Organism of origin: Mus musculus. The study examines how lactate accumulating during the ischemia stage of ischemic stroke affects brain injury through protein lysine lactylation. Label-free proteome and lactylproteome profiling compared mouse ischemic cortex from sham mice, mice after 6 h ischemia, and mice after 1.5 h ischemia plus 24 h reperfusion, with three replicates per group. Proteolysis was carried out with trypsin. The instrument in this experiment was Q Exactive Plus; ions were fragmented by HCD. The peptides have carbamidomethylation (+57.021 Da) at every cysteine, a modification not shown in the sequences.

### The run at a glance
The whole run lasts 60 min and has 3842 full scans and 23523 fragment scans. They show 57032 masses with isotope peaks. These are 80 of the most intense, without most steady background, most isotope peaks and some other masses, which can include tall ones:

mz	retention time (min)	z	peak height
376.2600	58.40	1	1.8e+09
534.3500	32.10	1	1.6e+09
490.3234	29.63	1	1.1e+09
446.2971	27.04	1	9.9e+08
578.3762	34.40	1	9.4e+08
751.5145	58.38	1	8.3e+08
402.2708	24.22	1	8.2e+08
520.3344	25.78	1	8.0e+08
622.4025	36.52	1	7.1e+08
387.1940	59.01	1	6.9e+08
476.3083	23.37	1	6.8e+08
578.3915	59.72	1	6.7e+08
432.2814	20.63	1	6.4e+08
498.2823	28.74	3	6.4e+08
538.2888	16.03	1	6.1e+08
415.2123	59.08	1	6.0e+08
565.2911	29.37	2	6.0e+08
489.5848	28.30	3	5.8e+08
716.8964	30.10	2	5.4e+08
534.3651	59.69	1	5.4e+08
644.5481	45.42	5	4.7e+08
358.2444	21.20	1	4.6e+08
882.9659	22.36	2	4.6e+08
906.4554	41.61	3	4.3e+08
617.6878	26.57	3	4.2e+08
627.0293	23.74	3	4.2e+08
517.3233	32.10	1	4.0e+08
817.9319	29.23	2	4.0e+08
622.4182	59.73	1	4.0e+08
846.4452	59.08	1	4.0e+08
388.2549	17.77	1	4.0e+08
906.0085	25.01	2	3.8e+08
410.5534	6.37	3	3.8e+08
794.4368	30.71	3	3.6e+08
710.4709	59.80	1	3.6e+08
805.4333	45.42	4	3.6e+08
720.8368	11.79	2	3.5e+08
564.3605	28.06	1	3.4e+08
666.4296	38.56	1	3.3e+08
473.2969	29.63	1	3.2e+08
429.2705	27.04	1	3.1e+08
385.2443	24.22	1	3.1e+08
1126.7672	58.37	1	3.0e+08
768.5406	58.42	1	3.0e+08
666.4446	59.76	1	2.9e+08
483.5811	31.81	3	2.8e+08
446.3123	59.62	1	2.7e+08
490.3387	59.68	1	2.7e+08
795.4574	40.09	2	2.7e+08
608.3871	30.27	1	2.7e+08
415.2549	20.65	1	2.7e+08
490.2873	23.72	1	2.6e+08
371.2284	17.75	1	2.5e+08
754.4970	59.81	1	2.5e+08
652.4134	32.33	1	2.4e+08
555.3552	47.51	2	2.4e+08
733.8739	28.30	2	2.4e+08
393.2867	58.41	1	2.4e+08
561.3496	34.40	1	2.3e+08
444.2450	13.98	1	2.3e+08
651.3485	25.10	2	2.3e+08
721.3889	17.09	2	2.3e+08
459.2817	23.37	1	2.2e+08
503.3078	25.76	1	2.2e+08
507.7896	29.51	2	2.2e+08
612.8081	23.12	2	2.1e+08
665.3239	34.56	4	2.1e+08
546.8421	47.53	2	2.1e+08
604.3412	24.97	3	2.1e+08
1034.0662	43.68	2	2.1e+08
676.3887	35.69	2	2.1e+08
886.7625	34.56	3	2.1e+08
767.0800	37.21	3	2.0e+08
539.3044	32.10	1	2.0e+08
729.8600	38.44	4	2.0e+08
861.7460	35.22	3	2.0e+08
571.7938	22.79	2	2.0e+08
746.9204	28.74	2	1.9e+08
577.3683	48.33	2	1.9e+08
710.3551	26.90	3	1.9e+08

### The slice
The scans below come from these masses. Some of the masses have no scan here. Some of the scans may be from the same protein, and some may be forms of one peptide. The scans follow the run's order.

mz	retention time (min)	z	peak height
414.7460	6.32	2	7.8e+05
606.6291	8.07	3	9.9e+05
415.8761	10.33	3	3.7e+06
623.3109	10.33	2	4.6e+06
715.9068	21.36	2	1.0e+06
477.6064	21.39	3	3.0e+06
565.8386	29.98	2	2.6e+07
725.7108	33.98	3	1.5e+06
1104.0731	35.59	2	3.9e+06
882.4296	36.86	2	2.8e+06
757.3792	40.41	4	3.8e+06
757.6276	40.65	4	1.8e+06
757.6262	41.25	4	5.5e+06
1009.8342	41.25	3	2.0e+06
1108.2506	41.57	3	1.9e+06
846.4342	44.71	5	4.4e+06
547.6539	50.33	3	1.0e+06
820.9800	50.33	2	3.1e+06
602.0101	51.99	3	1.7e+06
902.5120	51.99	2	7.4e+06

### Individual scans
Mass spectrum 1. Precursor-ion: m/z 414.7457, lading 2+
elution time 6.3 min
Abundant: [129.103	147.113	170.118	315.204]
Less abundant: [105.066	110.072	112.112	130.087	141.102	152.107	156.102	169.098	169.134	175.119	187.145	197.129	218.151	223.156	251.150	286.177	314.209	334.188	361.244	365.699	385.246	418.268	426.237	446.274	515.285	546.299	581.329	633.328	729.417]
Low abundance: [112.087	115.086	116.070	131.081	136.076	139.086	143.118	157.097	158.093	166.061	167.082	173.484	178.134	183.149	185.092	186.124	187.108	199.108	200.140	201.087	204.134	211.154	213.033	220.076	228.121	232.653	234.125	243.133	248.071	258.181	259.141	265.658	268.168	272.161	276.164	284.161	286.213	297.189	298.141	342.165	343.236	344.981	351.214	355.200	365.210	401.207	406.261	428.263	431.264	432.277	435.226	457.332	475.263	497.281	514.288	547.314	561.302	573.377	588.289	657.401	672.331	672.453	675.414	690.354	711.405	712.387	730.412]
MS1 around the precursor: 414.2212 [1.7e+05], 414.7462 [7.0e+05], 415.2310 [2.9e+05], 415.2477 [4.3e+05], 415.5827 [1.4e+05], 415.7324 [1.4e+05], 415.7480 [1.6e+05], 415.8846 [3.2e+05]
Match: VK[+86.0368]AEPAK (strong)
Peaks accounted for:
147.11: y1
218.15: y2
315.20: y3
515.29: y5
729.42: y6
365.21: y6(2+)
314.21: b2
385.25: b3
514.29: b4
129.10: y1-18
130.09: y1-17
200.14: y2-18
426.24: y4-18
711.41: y6-18
712.39: y6-17
286.21: a2
298.14: int. AEP

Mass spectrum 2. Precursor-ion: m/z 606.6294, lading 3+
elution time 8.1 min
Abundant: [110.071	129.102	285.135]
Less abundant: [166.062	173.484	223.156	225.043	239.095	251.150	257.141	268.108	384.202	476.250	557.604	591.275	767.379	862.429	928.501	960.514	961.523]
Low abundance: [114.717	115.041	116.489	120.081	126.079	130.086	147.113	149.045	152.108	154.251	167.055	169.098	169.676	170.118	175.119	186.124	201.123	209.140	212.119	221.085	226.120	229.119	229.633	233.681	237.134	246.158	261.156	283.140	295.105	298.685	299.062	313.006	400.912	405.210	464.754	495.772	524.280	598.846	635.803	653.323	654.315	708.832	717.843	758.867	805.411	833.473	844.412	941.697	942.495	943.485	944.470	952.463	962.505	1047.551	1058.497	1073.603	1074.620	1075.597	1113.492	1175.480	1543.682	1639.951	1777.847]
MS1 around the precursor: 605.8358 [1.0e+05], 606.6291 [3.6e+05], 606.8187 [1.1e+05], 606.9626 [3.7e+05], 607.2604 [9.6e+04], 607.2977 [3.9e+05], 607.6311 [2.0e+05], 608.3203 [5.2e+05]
Match: FHVEEEGKGK[+86.0368]DASGNK (strong)
Peaks accounted for:
147.11: y1
261.16: y2
405.21: y4
476.25: y5
591.28: y6
805.41: y7
862.43: y8
495.77: y9(2+)
1047.55: y10
524.28: y10(2+)
653.32: y12(2+)
717.84: y13(2+)
767.38: y14(2+)
557.60: y15(3+)
285.14: b2
384.20: b3
129.10: y1-18
130.09: y1-17
844.41: y8-18
708.83: y13-18(2+)
758.87: y14-17(2+)
257.14: a2
186.12: int. GK
201.12: int. VE-28
209.14: int. HV-28
229.12: int. VE
237.13: int. HV
110.07: immonium H
120.08: immonium F

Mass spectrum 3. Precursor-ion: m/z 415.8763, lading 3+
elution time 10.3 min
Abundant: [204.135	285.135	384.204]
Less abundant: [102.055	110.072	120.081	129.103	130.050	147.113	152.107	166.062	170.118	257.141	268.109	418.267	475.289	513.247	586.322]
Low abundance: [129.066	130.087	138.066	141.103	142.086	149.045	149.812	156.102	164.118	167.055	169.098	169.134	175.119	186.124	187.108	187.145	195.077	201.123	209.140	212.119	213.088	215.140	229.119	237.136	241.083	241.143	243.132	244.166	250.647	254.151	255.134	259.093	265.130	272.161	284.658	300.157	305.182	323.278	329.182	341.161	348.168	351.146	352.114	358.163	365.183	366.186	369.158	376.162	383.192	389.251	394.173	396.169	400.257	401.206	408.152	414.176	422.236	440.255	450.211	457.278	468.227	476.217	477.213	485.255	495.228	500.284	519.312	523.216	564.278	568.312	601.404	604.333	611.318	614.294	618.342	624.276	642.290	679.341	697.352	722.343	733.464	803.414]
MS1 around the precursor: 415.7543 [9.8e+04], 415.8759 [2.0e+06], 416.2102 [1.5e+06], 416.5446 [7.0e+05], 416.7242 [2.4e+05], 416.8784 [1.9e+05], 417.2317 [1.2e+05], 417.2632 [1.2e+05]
Against scan 2, the neutral mass is about 572.26 Da lighter. Recurring here: scan 2's b2, b3 and y1. Moved by the same mass: scan 2's y10 to 475.29 (y4 here).
Match: FHVEEEGK[+86.0368]GK (strong)
Peaks accounted for:
147.11: y1
204.14: y2
418.27: y3
475.29: y4
604.33: y5
285.14: b2
384.20: b3
513.25: b4
642.29: b5
129.10: y1-18
130.09: y1-17
186.12: y2-18
187.11: y2-17
400.26: y3-18
201.12: y3-17(2+)
457.28: y4-18
586.32: y5-18
624.28: b5-18
257.14: a2
485.26: a4
614.29: a5
209.14: int. HV-28
229.12: int. VE
237.14: int. HV
241.08: int. EE-18
244.17: int. GK[+86.0368]-28
259.09: int. EE
272.16: int. GK[+86.0368]
329.18: int. GK[+86.0368]G
358.16: int. VEE
383.19: int. EGK[+86.0368]-18
401.21: int. EGK[+86.0368]
102.06: immonium E
110.07: immonium H
120.08: immonium F

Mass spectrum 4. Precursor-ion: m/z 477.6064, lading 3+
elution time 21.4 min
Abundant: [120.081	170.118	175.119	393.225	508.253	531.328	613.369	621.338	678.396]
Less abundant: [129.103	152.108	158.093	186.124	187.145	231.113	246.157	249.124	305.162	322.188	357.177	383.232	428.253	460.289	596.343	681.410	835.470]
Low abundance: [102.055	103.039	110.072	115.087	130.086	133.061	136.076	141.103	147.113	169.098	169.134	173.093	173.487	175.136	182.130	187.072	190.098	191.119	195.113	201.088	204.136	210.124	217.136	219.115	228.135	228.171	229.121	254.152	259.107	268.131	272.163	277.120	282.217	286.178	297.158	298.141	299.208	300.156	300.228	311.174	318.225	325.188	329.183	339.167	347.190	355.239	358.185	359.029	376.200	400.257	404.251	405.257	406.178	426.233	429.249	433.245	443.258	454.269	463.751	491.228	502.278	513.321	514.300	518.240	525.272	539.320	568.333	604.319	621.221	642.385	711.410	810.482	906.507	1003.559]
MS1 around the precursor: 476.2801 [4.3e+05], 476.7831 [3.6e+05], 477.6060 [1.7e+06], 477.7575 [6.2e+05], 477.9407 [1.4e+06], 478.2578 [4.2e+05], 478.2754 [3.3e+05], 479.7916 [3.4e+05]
Match: VKAEPAK[+86.0368]IDAFR (strong)
Peaks accounted for:
175.12: y1
322.19: y2
393.23: y3
508.25: y4
621.34: y5
311.17: y5(2+)
835.47: y6
906.51: y7
1003.56: y8
502.28: y8(2+)
228.17: b2
299.21: b3
428.25: b4
596.34: b6
810.48: b7
158.09: y1-17
305.16: y2-17
376.20: y3-17
491.23: y4-17
141.10: b3-18(2+)
254.15: b5-18(2+)
400.26: a4
169.10: int. PA
173.09: int. AE-28
187.07: int. DA
191.12: int. AF-28
201.09: int. AE
219.12: int. AF
229.12: int. ID
286.18: int. AK[+86.0368]
298.14: int. AEP
300.16: int. IDA
329.18: int. KAE
383.23: int. PAK[+86.0368]
426.23: int. KAEP
102.06: immonium E
120.08: immonium F

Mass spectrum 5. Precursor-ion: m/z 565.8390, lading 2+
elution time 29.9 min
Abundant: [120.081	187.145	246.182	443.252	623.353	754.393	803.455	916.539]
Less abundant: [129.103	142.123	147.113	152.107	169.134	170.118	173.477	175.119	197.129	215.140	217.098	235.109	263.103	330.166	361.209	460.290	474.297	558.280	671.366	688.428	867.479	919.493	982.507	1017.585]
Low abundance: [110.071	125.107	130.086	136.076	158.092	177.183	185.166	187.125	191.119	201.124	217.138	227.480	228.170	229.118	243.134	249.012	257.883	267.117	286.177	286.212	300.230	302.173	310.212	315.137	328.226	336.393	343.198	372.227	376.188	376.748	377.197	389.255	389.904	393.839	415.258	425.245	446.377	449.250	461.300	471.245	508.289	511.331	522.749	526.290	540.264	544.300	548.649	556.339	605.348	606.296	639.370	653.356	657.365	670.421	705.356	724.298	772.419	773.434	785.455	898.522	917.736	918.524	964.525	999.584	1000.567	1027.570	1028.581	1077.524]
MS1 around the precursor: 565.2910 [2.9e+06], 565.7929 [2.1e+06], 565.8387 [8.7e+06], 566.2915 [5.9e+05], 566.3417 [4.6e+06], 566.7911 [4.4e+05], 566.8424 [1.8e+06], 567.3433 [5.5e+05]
Match: LTLDK[+86.0368]LDVK (strong)
Peaks accounted for:
147.11: y1
246.18: y2
361.21: y3
474.30: y4
688.43: y5
803.46: y6
916.54: y7
1017.59: y8
215.14: b2
328.23: b3
443.25: b4
129.10: y1-18
130.09: y1-17
228.17: y2-18
343.20: y3-18
670.42: y5-18
898.52: y7-18
999.58: y8-18
1000.57: y8-17
197.13: b2-18
310.21: b3-18
425.25: b4-18
639.37: b5-18
867.48: b7-18
187.15: a2
300.23: a3
415.26: a4
201.12: int. LD-28
229.12: int. LD
302.17: int. DK[+86.0368]-28
330.17: int. DK[+86.0368]
544.30: int. TLDK[+86.0368]
556.34: int. LDK[+86.0368]L
558.28: int. DK[+86.0368]LD

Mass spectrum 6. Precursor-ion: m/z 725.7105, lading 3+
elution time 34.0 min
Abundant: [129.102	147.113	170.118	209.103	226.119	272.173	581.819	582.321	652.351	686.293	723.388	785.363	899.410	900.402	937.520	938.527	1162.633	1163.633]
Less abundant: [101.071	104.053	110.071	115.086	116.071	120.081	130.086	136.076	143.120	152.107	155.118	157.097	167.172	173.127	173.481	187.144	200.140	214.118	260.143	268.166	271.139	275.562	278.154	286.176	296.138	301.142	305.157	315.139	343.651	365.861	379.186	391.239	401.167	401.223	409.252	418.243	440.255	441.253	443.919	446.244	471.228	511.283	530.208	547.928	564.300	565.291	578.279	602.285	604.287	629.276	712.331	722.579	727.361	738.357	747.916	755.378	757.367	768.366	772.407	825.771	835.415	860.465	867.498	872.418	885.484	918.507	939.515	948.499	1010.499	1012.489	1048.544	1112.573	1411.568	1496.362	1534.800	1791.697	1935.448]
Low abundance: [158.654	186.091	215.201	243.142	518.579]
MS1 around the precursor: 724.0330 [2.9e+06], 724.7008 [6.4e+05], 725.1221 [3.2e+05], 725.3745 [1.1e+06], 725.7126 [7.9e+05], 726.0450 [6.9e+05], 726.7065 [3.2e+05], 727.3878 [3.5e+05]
Match: AHSSM[+15.9949]VGVNLPQK[+86.0368]AGGFLMK with an M+1 precursor (strong)
Peaks accounted for:
147.11: y1
278.15: y2
391.24: y3
652.35: y6
723.39: y7
937.52: y8
1162.63: y10
581.82: y10(2+)
209.10: b2
296.14: b3
530.21: b5
629.28: b6
315.14: b6(2+)
686.29: b7
343.65: b7(2+)
785.36: b8
899.41: b9
1012.49: b10
129.10: y1-18
130.09: y1-17
260.14: y2-18
1048.54: y9-17
948.50: b10-64
757.37: a8
271.14: int. GVN
440.26: int. PQK[+86.0368]
101.07: immonium Q
104.05: immonium M
110.07: immonium H
120.08: immonium F
582.32: y10(2+) iso1
938.53: y8 iso1
1163.63: y10 iso1

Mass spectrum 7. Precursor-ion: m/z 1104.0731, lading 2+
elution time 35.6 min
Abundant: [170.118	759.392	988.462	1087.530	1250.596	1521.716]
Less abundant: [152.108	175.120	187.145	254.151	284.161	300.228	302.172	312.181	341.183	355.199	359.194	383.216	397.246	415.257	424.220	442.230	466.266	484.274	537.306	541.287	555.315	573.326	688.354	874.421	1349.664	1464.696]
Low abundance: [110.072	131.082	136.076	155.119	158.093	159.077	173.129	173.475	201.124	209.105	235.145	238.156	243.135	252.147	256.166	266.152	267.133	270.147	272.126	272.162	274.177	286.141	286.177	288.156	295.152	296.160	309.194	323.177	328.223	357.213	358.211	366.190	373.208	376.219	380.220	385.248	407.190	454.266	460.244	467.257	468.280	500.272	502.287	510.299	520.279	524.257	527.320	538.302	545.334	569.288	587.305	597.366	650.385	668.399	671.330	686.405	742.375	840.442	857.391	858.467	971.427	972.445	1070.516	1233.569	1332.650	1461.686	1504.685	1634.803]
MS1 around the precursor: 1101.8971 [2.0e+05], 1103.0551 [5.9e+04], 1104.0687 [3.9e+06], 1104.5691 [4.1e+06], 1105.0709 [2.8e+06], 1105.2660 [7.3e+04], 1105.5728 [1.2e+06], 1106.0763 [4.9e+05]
Match: ASLSK[+86.0368]LGDVYVNDAFGTAHR (strong)
Peaks accounted for:
175.12: y1
312.18: y2
383.22: y3
541.29: y5
688.35: y6
759.39: y7
874.42: y8
988.46: y9
1087.53: y10
1250.60: y11
1349.66: y12
1464.70: y13
1521.72: y14
1634.80: y15
159.08: b2
272.16: b3
359.19: b4
573.33: b5
686.41: b6
858.47: b8
158.09: y1-17
295.15: y2-17
366.19: y3-17
524.26: y5-17
671.33: y6-17
857.39: y8-17
971.43: y9-17
1233.57: y11-17
1332.65: y12-17
1504.69: y14-17
254.15: b3-18
341.18: b4-18
555.32: b5-18
668.40: b6-18
840.44: b8-18
131.08: a2
545.33: a5
173.13: int. SL-28
201.12: int. SL
209.11: int. AH
270.15: int. SLS-18
272.13: int. GDV
274.18: int. SK[+86.0368]-28
284.16: int. SK[+86.0368]-18
286.14: int. LGD
288.16: int. SLS
300.23: int. K[+86.0368]L-28
302.17: int. SK[+86.0368]
328.22: int. K[+86.0368]L
385.25: int. K[+86.0368]LG
397.25: int. LSK[+86.0368]-18
415.26: int. LSK[+86.0368]
500.27: int. K[+86.0368]LGD
502.29: int. SLSK[+86.0368]
110.07: immonium H
136.08: immonium Y

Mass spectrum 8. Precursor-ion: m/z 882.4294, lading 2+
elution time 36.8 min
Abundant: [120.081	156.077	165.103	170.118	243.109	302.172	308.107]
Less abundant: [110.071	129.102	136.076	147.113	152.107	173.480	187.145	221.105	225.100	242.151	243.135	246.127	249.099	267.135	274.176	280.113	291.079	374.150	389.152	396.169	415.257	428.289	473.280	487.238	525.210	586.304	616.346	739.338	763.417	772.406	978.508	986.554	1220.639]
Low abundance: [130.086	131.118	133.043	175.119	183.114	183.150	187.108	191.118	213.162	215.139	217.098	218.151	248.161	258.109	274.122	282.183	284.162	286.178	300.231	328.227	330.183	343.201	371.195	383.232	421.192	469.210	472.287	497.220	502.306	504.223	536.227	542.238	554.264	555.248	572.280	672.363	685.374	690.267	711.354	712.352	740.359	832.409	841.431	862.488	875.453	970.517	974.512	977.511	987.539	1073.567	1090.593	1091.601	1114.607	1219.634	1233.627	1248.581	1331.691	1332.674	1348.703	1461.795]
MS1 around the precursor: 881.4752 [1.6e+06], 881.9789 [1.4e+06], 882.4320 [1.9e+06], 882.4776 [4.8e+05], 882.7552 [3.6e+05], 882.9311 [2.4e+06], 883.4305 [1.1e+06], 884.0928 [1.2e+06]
Match: FCLDNGAK[+86.0368]SVVLMSH (strong)
Peaks accounted for:
156.08: y1
243.11: y2
374.15: y3
487.24: y4
586.30: y5
685.37: y6
772.41: y7
1114.61: y10
308.11: b2
421.19: b3
225.10: y2-18
280.11: a2
286.18: int. SVV
343.20: int. GAK[+86.0368]
389.15: int. CLD
110.07: immonium H
120.08: immonium F
133.04: immonium C(cam)

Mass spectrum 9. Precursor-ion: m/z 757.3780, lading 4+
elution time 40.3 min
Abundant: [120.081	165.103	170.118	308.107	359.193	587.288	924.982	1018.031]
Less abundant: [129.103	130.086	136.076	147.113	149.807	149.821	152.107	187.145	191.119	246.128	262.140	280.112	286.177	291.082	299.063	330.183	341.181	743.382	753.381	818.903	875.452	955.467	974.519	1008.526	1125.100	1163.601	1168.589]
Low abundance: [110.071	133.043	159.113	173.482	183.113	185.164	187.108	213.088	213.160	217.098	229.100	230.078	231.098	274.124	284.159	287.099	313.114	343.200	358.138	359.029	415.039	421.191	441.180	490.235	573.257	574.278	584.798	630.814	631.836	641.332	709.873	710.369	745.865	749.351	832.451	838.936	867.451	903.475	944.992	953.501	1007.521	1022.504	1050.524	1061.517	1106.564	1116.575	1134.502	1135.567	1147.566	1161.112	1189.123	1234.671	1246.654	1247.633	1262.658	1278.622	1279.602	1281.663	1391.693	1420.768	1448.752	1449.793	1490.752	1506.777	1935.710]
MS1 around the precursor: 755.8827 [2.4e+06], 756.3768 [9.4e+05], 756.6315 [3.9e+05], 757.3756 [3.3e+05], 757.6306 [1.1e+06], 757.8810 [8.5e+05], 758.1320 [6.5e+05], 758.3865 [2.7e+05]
Match: FCLDNGAK[+70.0419]SVVLM[+15.9949]SHLGRPDGVPMPDK (strong)
Peaks accounted for:
147.11: y1
262.14: y2
359.19: y3
490.24: y4
587.29: y5
743.38: y7
955.47: y9
1168.59: y11
584.80: y11(2+)
1281.66: y12
641.33: y12(2+)
709.87: y13(2+)
753.38: y14(2+)
1125.10: y20(2+)
1189.12: y22(2+)
308.11: b2
421.19: b3
129.10: y1-18
130.09: y1-17
341.18: y3-18
1116.58: y20-17(2+)
280.11: a2
286.18: int. SVV
287.10: int. DNG
358.14: int. DNGA
441.18: int. PMPD
110.07: immonium H
120.08: immonium F
133.04: immonium C(cam)
710.37: y13(2+) iso1

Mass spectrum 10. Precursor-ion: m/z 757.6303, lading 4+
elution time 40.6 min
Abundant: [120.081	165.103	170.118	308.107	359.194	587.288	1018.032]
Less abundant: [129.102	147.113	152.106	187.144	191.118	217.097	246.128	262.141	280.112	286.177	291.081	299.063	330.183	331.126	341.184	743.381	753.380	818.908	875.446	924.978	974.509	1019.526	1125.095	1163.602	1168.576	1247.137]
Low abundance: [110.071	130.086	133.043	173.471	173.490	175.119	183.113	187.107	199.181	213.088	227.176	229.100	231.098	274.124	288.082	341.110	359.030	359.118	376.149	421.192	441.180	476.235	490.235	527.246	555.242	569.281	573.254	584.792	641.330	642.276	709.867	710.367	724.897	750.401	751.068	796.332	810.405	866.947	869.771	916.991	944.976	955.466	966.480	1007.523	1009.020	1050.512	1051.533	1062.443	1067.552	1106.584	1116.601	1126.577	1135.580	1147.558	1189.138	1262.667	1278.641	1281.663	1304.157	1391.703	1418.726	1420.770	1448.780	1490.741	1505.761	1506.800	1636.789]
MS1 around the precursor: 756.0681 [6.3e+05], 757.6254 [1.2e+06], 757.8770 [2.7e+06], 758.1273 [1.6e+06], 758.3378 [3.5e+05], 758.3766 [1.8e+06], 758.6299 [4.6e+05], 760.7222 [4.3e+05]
Match: FCLDNGAK[+86.0368]SVVLMSHLGRPDGVPMPDK with an M+1 precursor (moderate) / FCLDN[+0.9840]GAK[+86.0368]SVVLMSHLGRPDGVPMPDK (very weak)
A deamidated peptide is hard to tell from a heavier isotope of the unmodified one.
Peaks accounted for (top candidate):
147.11: y1
262.14: y2
359.19: y3
490.24: y4
587.29: y5
743.38: y7
955.47: y9
1168.58: y11
584.79: y11(2+)
1281.66: y12
641.33: y12(2+)
1418.73: y13
709.87: y13(2+)
1505.76: y14
753.38: y14(2+)
1636.79: y15
818.91: y15(2+)
875.45: y16(2+)
924.98: y17(2+)
974.51: y18(2+)
1018.03: y19(2+)
1125.10: y20(2+)
750.40: y20(3+)
1189.14: y22(2+)
308.11: b2
421.19: b3
129.10: y1-18
130.09: y1-17
341.18: y3-18
569.28: y5-18
1009.02: y19-18(2+)
280.11: a2
187.11: int. SV
213.09: int. PD
229.10: int. PM
246.13: int. CL-28
274.12: int. CL
286.18: int. AK[+86.0368]
441.18: int. PMPD
110.07: immonium H
120.08: immonium F
133.04: immonium C(cam)
710.37: y13(2+) iso1

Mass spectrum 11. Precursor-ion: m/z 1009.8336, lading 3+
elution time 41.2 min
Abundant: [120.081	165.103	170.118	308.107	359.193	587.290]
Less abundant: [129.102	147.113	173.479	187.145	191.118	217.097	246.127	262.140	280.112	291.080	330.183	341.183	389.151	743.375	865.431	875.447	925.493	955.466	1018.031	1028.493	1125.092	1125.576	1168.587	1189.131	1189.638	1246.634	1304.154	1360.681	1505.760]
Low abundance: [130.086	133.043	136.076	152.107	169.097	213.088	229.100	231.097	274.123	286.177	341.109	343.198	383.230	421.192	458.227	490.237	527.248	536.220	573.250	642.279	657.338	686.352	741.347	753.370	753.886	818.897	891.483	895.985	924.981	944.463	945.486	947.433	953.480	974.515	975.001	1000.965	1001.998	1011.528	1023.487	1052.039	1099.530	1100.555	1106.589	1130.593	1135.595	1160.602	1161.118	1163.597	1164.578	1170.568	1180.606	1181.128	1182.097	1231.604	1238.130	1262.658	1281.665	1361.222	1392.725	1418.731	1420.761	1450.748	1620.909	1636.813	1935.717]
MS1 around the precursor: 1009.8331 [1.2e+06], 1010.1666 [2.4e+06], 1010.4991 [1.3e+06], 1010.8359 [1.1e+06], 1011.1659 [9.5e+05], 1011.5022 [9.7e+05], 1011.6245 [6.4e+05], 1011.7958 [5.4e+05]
Compared with scan 9, this peptide measures about 1.00 Da heavier. Shared peaks include scan 9's y5, y7, y9, y11, y12, y14(2+), y20(2+) and y22(2+).
Match: FCLDN[+0.9840]GAK[+86.0368]SVVLMSHLGRPDGVPMPDK (strong)
Peaks accounted for:
147.11: y1
262.14: y2
359.19: y3
490.24: y4
587.29: y5
686.35: y6
743.38: y7
955.47: y9
1168.59: y11
1281.67: y12
1418.73: y13
1505.76: y14
753.37: y14(2+)
1636.81: y15
818.90: y15(2+)
875.45: y16(2+)
924.98: y17(2+)
974.52: y18(2+)
1018.03: y19(2+)
1125.09: y20(2+)
1160.60: y21(2+)
1189.13: y22(2+)
1246.63: y23(2+)
1304.15: y24(2+)
1360.68: y25(2+)
308.11: b2
421.19: b3
536.22: b4
129.10: y1-18
130.09: y1-17
341.18: y3-18
1180.61: y22-17(2+)
1238.13: y23-17(2+)
1028.49: b18-17(2+)
280.11: a2
213.09: int. PD
229.10: int. PM
246.13: int. CL-28
274.12: int. CL
286.18: int. AK[+86.0368]
343.20: int. GAK[+86.0368]
389.15: int. CLD
458.23: int. N[+0.9840]GAK[+86.0368]
120.08: immonium F
133.04: immonium C(cam)
1189.64: y22(2+) iso1

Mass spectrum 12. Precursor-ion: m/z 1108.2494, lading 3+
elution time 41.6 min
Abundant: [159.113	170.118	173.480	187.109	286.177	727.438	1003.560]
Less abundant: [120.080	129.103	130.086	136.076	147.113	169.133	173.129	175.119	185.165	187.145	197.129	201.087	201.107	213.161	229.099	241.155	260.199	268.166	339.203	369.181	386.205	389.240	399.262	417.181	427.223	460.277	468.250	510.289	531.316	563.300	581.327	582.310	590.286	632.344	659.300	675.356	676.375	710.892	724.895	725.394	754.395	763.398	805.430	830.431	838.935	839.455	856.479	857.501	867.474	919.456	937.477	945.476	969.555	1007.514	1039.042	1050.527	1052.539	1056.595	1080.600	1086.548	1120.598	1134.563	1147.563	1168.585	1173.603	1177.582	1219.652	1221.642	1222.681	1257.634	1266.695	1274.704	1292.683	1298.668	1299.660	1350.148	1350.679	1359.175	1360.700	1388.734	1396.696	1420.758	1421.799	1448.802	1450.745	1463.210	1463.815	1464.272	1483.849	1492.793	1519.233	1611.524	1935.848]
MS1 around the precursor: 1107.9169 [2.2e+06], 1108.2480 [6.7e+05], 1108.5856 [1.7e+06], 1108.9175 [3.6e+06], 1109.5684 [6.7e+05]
Match: SVVLMSHLGRPDGVPMPDK[+86.0368]YSLEPVAAELK with an M+1 precursor (strong)
Peaks accounted for:
147.11: y1
260.20: y2
389.24: y3
460.28: y4
531.32: y5
727.44: y7
856.48: y8
969.56: y9
1056.60: y10
1219.65: y11
937.48: y16(2+)
187.11: b2
286.18: b3
399.26: b4
754.40: b7
867.47: b8
1080.60: b10
1292.68: b12
675.36: b13(2+)
724.90: b14(2+)
838.94: b16(2+)
129.10: y1-18
130.09: y1-17
839.46: y8-17
268.17: b3-18
830.43: b16-17(2+)
1168.59: b21-17(2+)
159.11: a2
339.20: int. PVAA
427.22: int. PDK[+86.0368]
468.25: int. PVAAE
581.33: int. PVAAEL
590.29: int. PDK[+86.0368]Y
136.08: immonium Y
725.39: b14(2+) iso1

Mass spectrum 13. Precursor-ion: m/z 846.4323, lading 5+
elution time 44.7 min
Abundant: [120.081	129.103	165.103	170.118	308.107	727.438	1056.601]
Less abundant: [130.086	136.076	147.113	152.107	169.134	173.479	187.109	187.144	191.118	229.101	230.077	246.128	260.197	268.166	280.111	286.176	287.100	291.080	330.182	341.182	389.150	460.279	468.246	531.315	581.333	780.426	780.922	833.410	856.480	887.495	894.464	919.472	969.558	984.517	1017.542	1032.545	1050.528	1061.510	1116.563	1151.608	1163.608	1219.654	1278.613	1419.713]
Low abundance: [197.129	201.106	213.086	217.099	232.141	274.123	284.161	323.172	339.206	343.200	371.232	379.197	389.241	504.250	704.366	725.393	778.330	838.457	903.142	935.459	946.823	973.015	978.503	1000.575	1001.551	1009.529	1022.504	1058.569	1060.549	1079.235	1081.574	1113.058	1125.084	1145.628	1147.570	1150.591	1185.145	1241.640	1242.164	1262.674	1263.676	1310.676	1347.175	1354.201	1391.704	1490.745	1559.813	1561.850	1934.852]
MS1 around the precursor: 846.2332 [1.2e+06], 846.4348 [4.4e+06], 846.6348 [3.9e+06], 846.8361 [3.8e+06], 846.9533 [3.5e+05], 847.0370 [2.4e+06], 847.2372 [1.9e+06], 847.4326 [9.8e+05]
Match: FCLDN[+0.9840]GAK[+86.0368]SVVLMSHLGRPDGVPMPDKYSLEPVAAELK (weak)
Peaks accounted for:
147.11: y1
260.20: y2
389.24: y3
460.28: y4
531.32: y5
727.44: y7
856.48: y8
969.56: y9
1056.60: y10
1219.65: y11
1559.81: y14
780.43: y14(2+)
894.46: y16(2+)
1241.64: y23(2+)
1079.24: y30(3+)
1150.59: y31(3+)
308.11: b2
1278.61: b11
1391.70: b12
129.10: y1-18
130.09: y1-17
371.23: y3-18
838.46: y8-18
280.11: a2
268.17: int. PVA
286.18: int. SVV
339.21: int. PVAA
341.18: int. PDK
343.20: int. GAK[+86.0368]
379.20: int. KYS
389.15: int. CLD
468.25: int. PVAAE
504.25: int. PDKY
581.33: int. PVAAEL
704.37: int. PDKYSL
120.08: immonium F
136.08: immonium Y
780.92: y14(2+) iso1

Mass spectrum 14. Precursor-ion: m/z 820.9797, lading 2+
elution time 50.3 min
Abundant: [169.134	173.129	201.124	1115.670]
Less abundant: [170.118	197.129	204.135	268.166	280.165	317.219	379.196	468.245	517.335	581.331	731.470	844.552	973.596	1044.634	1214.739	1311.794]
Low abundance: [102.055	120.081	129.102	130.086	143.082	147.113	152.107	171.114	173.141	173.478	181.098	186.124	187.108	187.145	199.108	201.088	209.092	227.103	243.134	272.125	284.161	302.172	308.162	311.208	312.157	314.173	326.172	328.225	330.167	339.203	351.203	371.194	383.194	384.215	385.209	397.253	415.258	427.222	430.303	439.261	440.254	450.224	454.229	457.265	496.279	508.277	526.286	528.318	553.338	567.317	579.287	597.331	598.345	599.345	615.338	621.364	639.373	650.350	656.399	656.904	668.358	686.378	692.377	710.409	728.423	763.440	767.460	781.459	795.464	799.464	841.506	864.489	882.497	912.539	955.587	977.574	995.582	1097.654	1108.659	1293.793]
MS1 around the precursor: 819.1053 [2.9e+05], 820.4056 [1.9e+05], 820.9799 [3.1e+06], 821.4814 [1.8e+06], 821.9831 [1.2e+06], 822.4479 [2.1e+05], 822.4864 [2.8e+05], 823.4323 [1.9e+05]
Match: SLEPVAAELK[+86.0368]SLLGK (strong)
Peaks accounted for:
147.11: y1
204.14: y2
317.22: y3
430.30: y4
517.34: y5
731.47: y6
844.55: y7
973.60: y8
1044.63: y9
1115.67: y10
1214.74: y11
1311.79: y12
656.40: y12(2+)
201.12: b2
330.17: b3
427.22: b4
526.29: b5
597.33: b6
668.36: b7
129.10: y1-18
130.09: y1-17
186.12: y2-18
187.11: y2-17
955.59: y8-18
1097.65: y10-18
312.16: b3-18
508.28: b5-18
650.35: b7-18
710.41: b13-18(2+)
173.13: a2
302.17: a3
143.08: int. AA
169.13: int. PV-28
171.11: int. VA
197.13: int. PV
199.11: int. EP-28
201.09: int. AE
209.09: int. EP-18
227.10: int. EP
243.13: int. LE
268.17: int. PVA
272.13: int. AAE
308.16: int. EPV-18
314.17: int. AEL
326.17: int. EPV
328.23: int. LK[+86.0368]
339.20: int. PVAA
371.19: int. VAAE
385.21: int. AAEL
415.26: int. LK[+86.0368]S
457.27: int. ELK[+86.0368]
468.25: int. PVAAE
581.33: int. PVAAEL
102.06: immonium E
656.90: y12(2+) iso1

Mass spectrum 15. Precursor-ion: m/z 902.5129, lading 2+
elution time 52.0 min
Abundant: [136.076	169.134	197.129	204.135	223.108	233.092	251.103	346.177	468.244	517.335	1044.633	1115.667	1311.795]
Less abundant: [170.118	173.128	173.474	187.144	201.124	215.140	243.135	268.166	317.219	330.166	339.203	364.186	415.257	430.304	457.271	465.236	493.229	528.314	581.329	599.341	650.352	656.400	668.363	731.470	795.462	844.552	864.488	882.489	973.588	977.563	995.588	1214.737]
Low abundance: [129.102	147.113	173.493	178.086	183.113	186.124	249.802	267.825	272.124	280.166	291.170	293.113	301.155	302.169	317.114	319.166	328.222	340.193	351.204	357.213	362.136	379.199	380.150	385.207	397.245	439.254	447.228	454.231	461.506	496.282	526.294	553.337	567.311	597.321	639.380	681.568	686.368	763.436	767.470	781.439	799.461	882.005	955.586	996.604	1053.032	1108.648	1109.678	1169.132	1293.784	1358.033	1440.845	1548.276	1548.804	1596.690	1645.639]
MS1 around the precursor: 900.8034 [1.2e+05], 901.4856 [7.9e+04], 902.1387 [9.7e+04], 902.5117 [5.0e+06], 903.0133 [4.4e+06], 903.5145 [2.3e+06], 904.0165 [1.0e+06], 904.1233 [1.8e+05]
Relative to scan 14, this peptide measures about 163.07 Da heavier. Shared peaks include that scan's y6, y7, y8, y9, y10, y11, y12 and y12(2+). Moved by the same mass: that scan's b2 to 364.19 (b3 here), b3 to 493.23 (b4 here).
Match: YSLEPVAAELK[+86.0368]SLLGK (strong)
Peaks accounted for:
147.11: y1
204.14: y2
317.22: y3
430.30: y4
517.34: y5
731.47: y6
844.55: y7
973.59: y8
1044.63: y9
1115.67: y10
1214.74: y11
1311.80: y12
656.40: y12(2+)
1440.85: y13
251.10: b2
364.19: b3
493.23: b4
129.10: y1-18
186.12: y2-18
955.59: y8-18
1293.78: y12-18
233.09: b2-18
346.18: b3-18
223.11: a2
465.24: a4
169.13: int. PV-28
173.13: int. SL-28
183.11: int. SL-18
197.13: int. PV
201.12: int. SL
215.14: int. LE-28
243.14: int. LE
268.17: int. PVA
272.12: int. AAE
328.22: int. LK[+86.0368]
330.17: int. SLE
339.20: int. PVAA
385.21: int. AAEL
397.25: int. LK[+86.0368]S-18
415.26: int. LK[+86.0368]S
439.25: int. LEPV
468.24: int. PVAAE
581.33: int. PVAAEL
136.08: immonium Y

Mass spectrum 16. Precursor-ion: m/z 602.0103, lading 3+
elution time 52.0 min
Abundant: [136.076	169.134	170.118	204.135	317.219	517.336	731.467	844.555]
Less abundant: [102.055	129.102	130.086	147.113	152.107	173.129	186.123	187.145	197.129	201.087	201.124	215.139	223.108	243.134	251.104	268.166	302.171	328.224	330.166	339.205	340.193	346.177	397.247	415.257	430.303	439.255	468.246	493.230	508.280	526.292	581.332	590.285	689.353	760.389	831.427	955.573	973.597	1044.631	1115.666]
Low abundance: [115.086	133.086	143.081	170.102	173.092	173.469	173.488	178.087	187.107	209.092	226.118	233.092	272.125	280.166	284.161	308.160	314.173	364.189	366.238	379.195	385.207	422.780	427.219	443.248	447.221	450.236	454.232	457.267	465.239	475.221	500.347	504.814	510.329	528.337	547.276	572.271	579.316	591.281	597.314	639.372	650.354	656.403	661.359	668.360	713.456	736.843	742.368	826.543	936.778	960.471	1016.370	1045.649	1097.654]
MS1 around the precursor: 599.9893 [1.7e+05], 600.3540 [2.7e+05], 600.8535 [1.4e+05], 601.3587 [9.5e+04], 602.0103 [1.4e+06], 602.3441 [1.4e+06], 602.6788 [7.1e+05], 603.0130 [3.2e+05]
The same neutral mass as scan 15, at another charge and at about the same time. Shared peaks include scan 15's y4, y5, y6, y7, y8, y9, y10 and y12(2+).
Match: YSLEPVAAELK[+86.0368]SLLGK (strong)
Peaks accounted for:
147.11: y1
204.14: y2
317.22: y3
430.30: y4
517.34: y5
731.47: y6
366.24: y6(2+)
844.56: y7
422.78: y7(2+)
973.60: y8
1044.63: y9
1115.67: y10
656.40: y12(2+)
251.10: b2
364.19: b3
493.23: b4
590.29: b5
689.35: b6
760.39: b7
831.43: b8
960.47: b9
129.10: y1-18
130.09: y1-17
186.12: y2-18
187.11: y2-17
713.46: y6-18
826.54: y7-18
1097.65: y10-18
233.09: b2-18
346.18: b3-18
475.22: b4-18
572.27: b5-18
223.11: a2
465.24: a4
661.36: a6
115.09: int. AA-28
143.08: int. AA
169.13: int. PV-28
173.09: int. AE-28
173.13: int. SL-28
197.13: int. PV
201.09: int. AE
201.12: int. SL
215.14: int. LE-28
243.13: int. LE
268.17: int. PVA
272.13: int. AAE
284.16: int. K[+86.0368]S-18
302.17: int. K[+86.0368]S
314.17: int. AEL
328.22: int. LK[+86.0368]
330.17: int. SLE
339.21: int. PVAA
385.21: int. AAEL
397.25: int. LK[+86.0368]S-18
415.26: int. LK[+86.0368]S
427.22: int. SLEP
439.26: int. LEPV
457.27: int. ELK[+86.0368]
468.25: int. PVAAE
528.34: int. LK[+86.0368]SL
581.33: int. PVAAEL
102.06: immonium E
136.08: immonium Y

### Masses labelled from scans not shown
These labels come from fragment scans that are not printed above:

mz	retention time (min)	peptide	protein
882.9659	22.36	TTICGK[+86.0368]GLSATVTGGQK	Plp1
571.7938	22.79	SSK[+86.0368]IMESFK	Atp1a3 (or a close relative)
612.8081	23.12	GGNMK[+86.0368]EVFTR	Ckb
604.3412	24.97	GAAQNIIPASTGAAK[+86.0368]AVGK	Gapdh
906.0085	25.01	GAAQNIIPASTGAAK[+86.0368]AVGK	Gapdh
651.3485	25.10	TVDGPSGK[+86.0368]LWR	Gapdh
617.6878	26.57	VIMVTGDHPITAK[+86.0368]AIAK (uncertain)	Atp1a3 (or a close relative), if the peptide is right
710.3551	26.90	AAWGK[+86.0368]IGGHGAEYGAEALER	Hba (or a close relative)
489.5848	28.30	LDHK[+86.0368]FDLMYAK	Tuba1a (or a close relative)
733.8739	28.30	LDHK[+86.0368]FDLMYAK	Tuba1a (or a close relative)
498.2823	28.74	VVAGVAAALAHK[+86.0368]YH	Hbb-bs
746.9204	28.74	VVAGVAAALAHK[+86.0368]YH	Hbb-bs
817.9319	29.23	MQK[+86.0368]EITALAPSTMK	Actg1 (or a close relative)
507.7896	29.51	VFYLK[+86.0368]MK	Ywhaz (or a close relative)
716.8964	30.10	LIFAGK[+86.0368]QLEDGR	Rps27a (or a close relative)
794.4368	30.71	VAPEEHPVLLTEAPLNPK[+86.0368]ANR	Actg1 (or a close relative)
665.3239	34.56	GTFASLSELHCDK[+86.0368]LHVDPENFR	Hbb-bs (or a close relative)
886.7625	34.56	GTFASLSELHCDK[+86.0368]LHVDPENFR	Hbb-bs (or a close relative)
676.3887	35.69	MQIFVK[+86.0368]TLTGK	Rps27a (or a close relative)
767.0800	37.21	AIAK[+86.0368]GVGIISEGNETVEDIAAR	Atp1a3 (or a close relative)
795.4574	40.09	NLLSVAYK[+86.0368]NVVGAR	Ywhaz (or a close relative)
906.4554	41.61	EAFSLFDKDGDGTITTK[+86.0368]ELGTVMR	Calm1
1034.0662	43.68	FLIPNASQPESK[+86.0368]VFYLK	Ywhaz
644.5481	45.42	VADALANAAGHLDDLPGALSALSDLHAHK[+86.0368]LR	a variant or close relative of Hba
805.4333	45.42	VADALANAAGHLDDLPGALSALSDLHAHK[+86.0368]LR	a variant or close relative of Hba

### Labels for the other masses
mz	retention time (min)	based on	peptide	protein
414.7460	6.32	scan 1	VK[+86.0368]AEPAK	Pgk1
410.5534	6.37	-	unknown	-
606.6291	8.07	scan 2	FHVEEEGKGK[+86.0368]DASGNK	Pgk1
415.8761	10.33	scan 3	FHVEEEGK[+86.0368]GK	Pgk1 (or a close relative)
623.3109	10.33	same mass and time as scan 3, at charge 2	FHVEEEGK[+86.0368]GK	Pgk1 (or a close relative)
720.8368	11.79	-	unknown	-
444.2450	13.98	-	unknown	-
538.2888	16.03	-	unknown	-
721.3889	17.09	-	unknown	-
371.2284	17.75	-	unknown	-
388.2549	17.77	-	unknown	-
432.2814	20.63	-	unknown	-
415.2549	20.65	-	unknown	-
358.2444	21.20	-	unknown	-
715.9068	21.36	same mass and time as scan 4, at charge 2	VKAEPAK[+86.0368]IDAFR	Pgk1
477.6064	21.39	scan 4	VKAEPAK[+86.0368]IDAFR	Pgk1
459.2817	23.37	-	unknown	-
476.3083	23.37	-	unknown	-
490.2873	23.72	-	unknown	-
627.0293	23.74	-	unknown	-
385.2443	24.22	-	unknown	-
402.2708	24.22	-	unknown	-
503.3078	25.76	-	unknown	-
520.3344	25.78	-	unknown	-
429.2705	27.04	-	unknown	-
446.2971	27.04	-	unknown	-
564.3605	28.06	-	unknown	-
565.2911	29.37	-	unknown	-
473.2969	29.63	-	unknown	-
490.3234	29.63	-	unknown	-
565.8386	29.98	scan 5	LTLDK[+86.0368]LDVK	Pgk1
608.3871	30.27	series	probably an ethoxylated polymer, one of a series with steps of C2H4O	-
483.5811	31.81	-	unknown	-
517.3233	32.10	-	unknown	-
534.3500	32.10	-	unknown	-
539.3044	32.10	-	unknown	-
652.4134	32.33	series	probably an ethoxylated polymer, one of a series with steps of C2H4O	-
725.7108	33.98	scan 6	AHSSM[+15.9949]VGVNLPQK[+86.0368]AGGFLMK with an M+1 precursor	Pgk1
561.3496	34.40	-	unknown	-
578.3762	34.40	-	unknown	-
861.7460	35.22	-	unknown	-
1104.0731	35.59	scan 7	ASLSK[+86.0368]LGDVYVNDAFGTAHR	Pgk1 (or a close relative)
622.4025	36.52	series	probably an ethoxylated polymer, one of a series with steps of C2H4O	-
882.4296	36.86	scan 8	FCLDNGAK[+86.0368]SVVLMSH	Pgk1
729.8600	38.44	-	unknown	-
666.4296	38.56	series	probably an ethoxylated polymer, one of a series with steps of C2H4O	-
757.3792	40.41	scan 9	FCLDNGAK[+70.0419]SVVLM[+15.9949]SHLGRPDGVPMPDK	Pgk1
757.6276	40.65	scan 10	FCLDNGAK[+86.0368]SVVLMSHLGRPDGVPMPDK with an M+1 precursor (uncertain)	Pgk1
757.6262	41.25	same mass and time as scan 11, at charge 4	FCLDN[+0.9840]GAK[+86.0368]SVVLMSHLGRPDGVPMPDK	Pgk1
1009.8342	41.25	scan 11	FCLDN[+0.9840]GAK[+86.0368]SVVLMSHLGRPDGVPMPDK	Pgk1
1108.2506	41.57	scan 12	SVVLMSHLGRPDGVPMPDK[+86.0368]YSLEPVAAELK with an M+1 precursor	Pgk1
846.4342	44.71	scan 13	FCLDN[+0.9840]GAK[+86.0368]SVVLMSHLGRPDGVPMPDKYSLEPVAAELK (only a guess)	Pgk1, if the peptide is right
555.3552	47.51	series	probably an ethoxylated polymer, one of a series with steps of C2H4O	-
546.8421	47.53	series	probably an ethoxylated polymer, one of a series with steps of C2H4O	-
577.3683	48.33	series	probably an ethoxylated polymer, one of a series with steps of C2H4O	-
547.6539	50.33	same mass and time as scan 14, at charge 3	SLEPVAAELK[+86.0368]SLLGK	Pgk1
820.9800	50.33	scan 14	SLEPVAAELK[+86.0368]SLLGK	Pgk1
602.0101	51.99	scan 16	YSLEPVAAELK[+86.0368]SLLGK	Pgk1
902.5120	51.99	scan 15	YSLEPVAAELK[+86.0368]SLLGK	Pgk1
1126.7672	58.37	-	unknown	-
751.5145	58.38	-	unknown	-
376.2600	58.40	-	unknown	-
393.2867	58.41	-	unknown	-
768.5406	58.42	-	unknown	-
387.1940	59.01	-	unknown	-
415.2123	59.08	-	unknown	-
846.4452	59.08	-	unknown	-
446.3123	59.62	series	probably an ethoxylated polymer, one of a series with steps of C2H4O	-
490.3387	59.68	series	probably an ethoxylated polymer, one of a series with steps of C2H4O	-
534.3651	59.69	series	probably an ethoxylated polymer, one of a series with steps of C2H4O	-
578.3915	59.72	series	probably an ethoxylated polymer, one of a series with steps of C2H4O	-
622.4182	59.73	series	probably an ethoxylated polymer, one of a series with steps of C2H4O	-
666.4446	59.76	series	probably an ethoxylated polymer, one of a series with steps of C2H4O	-
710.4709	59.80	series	probably an ethoxylated polymer, one of a series with steps of C2H4O	-
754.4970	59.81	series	probably an ethoxylated polymer, one of a series with steps of C2H4O	-

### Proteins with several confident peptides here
- Scans 1, 2, 3, 4, 5, 6, 7, 8, 9, 10, 11, 12, 14, 15 and 16: 12 peptides of Phosphoglycerate kinase 1 (Pgk1, P09411). These scans cover residues 7-15, 49-91 and 124-191 of its 417 residues. 2 of the peptides could also come from a close relative. Scan 13 may belong here too.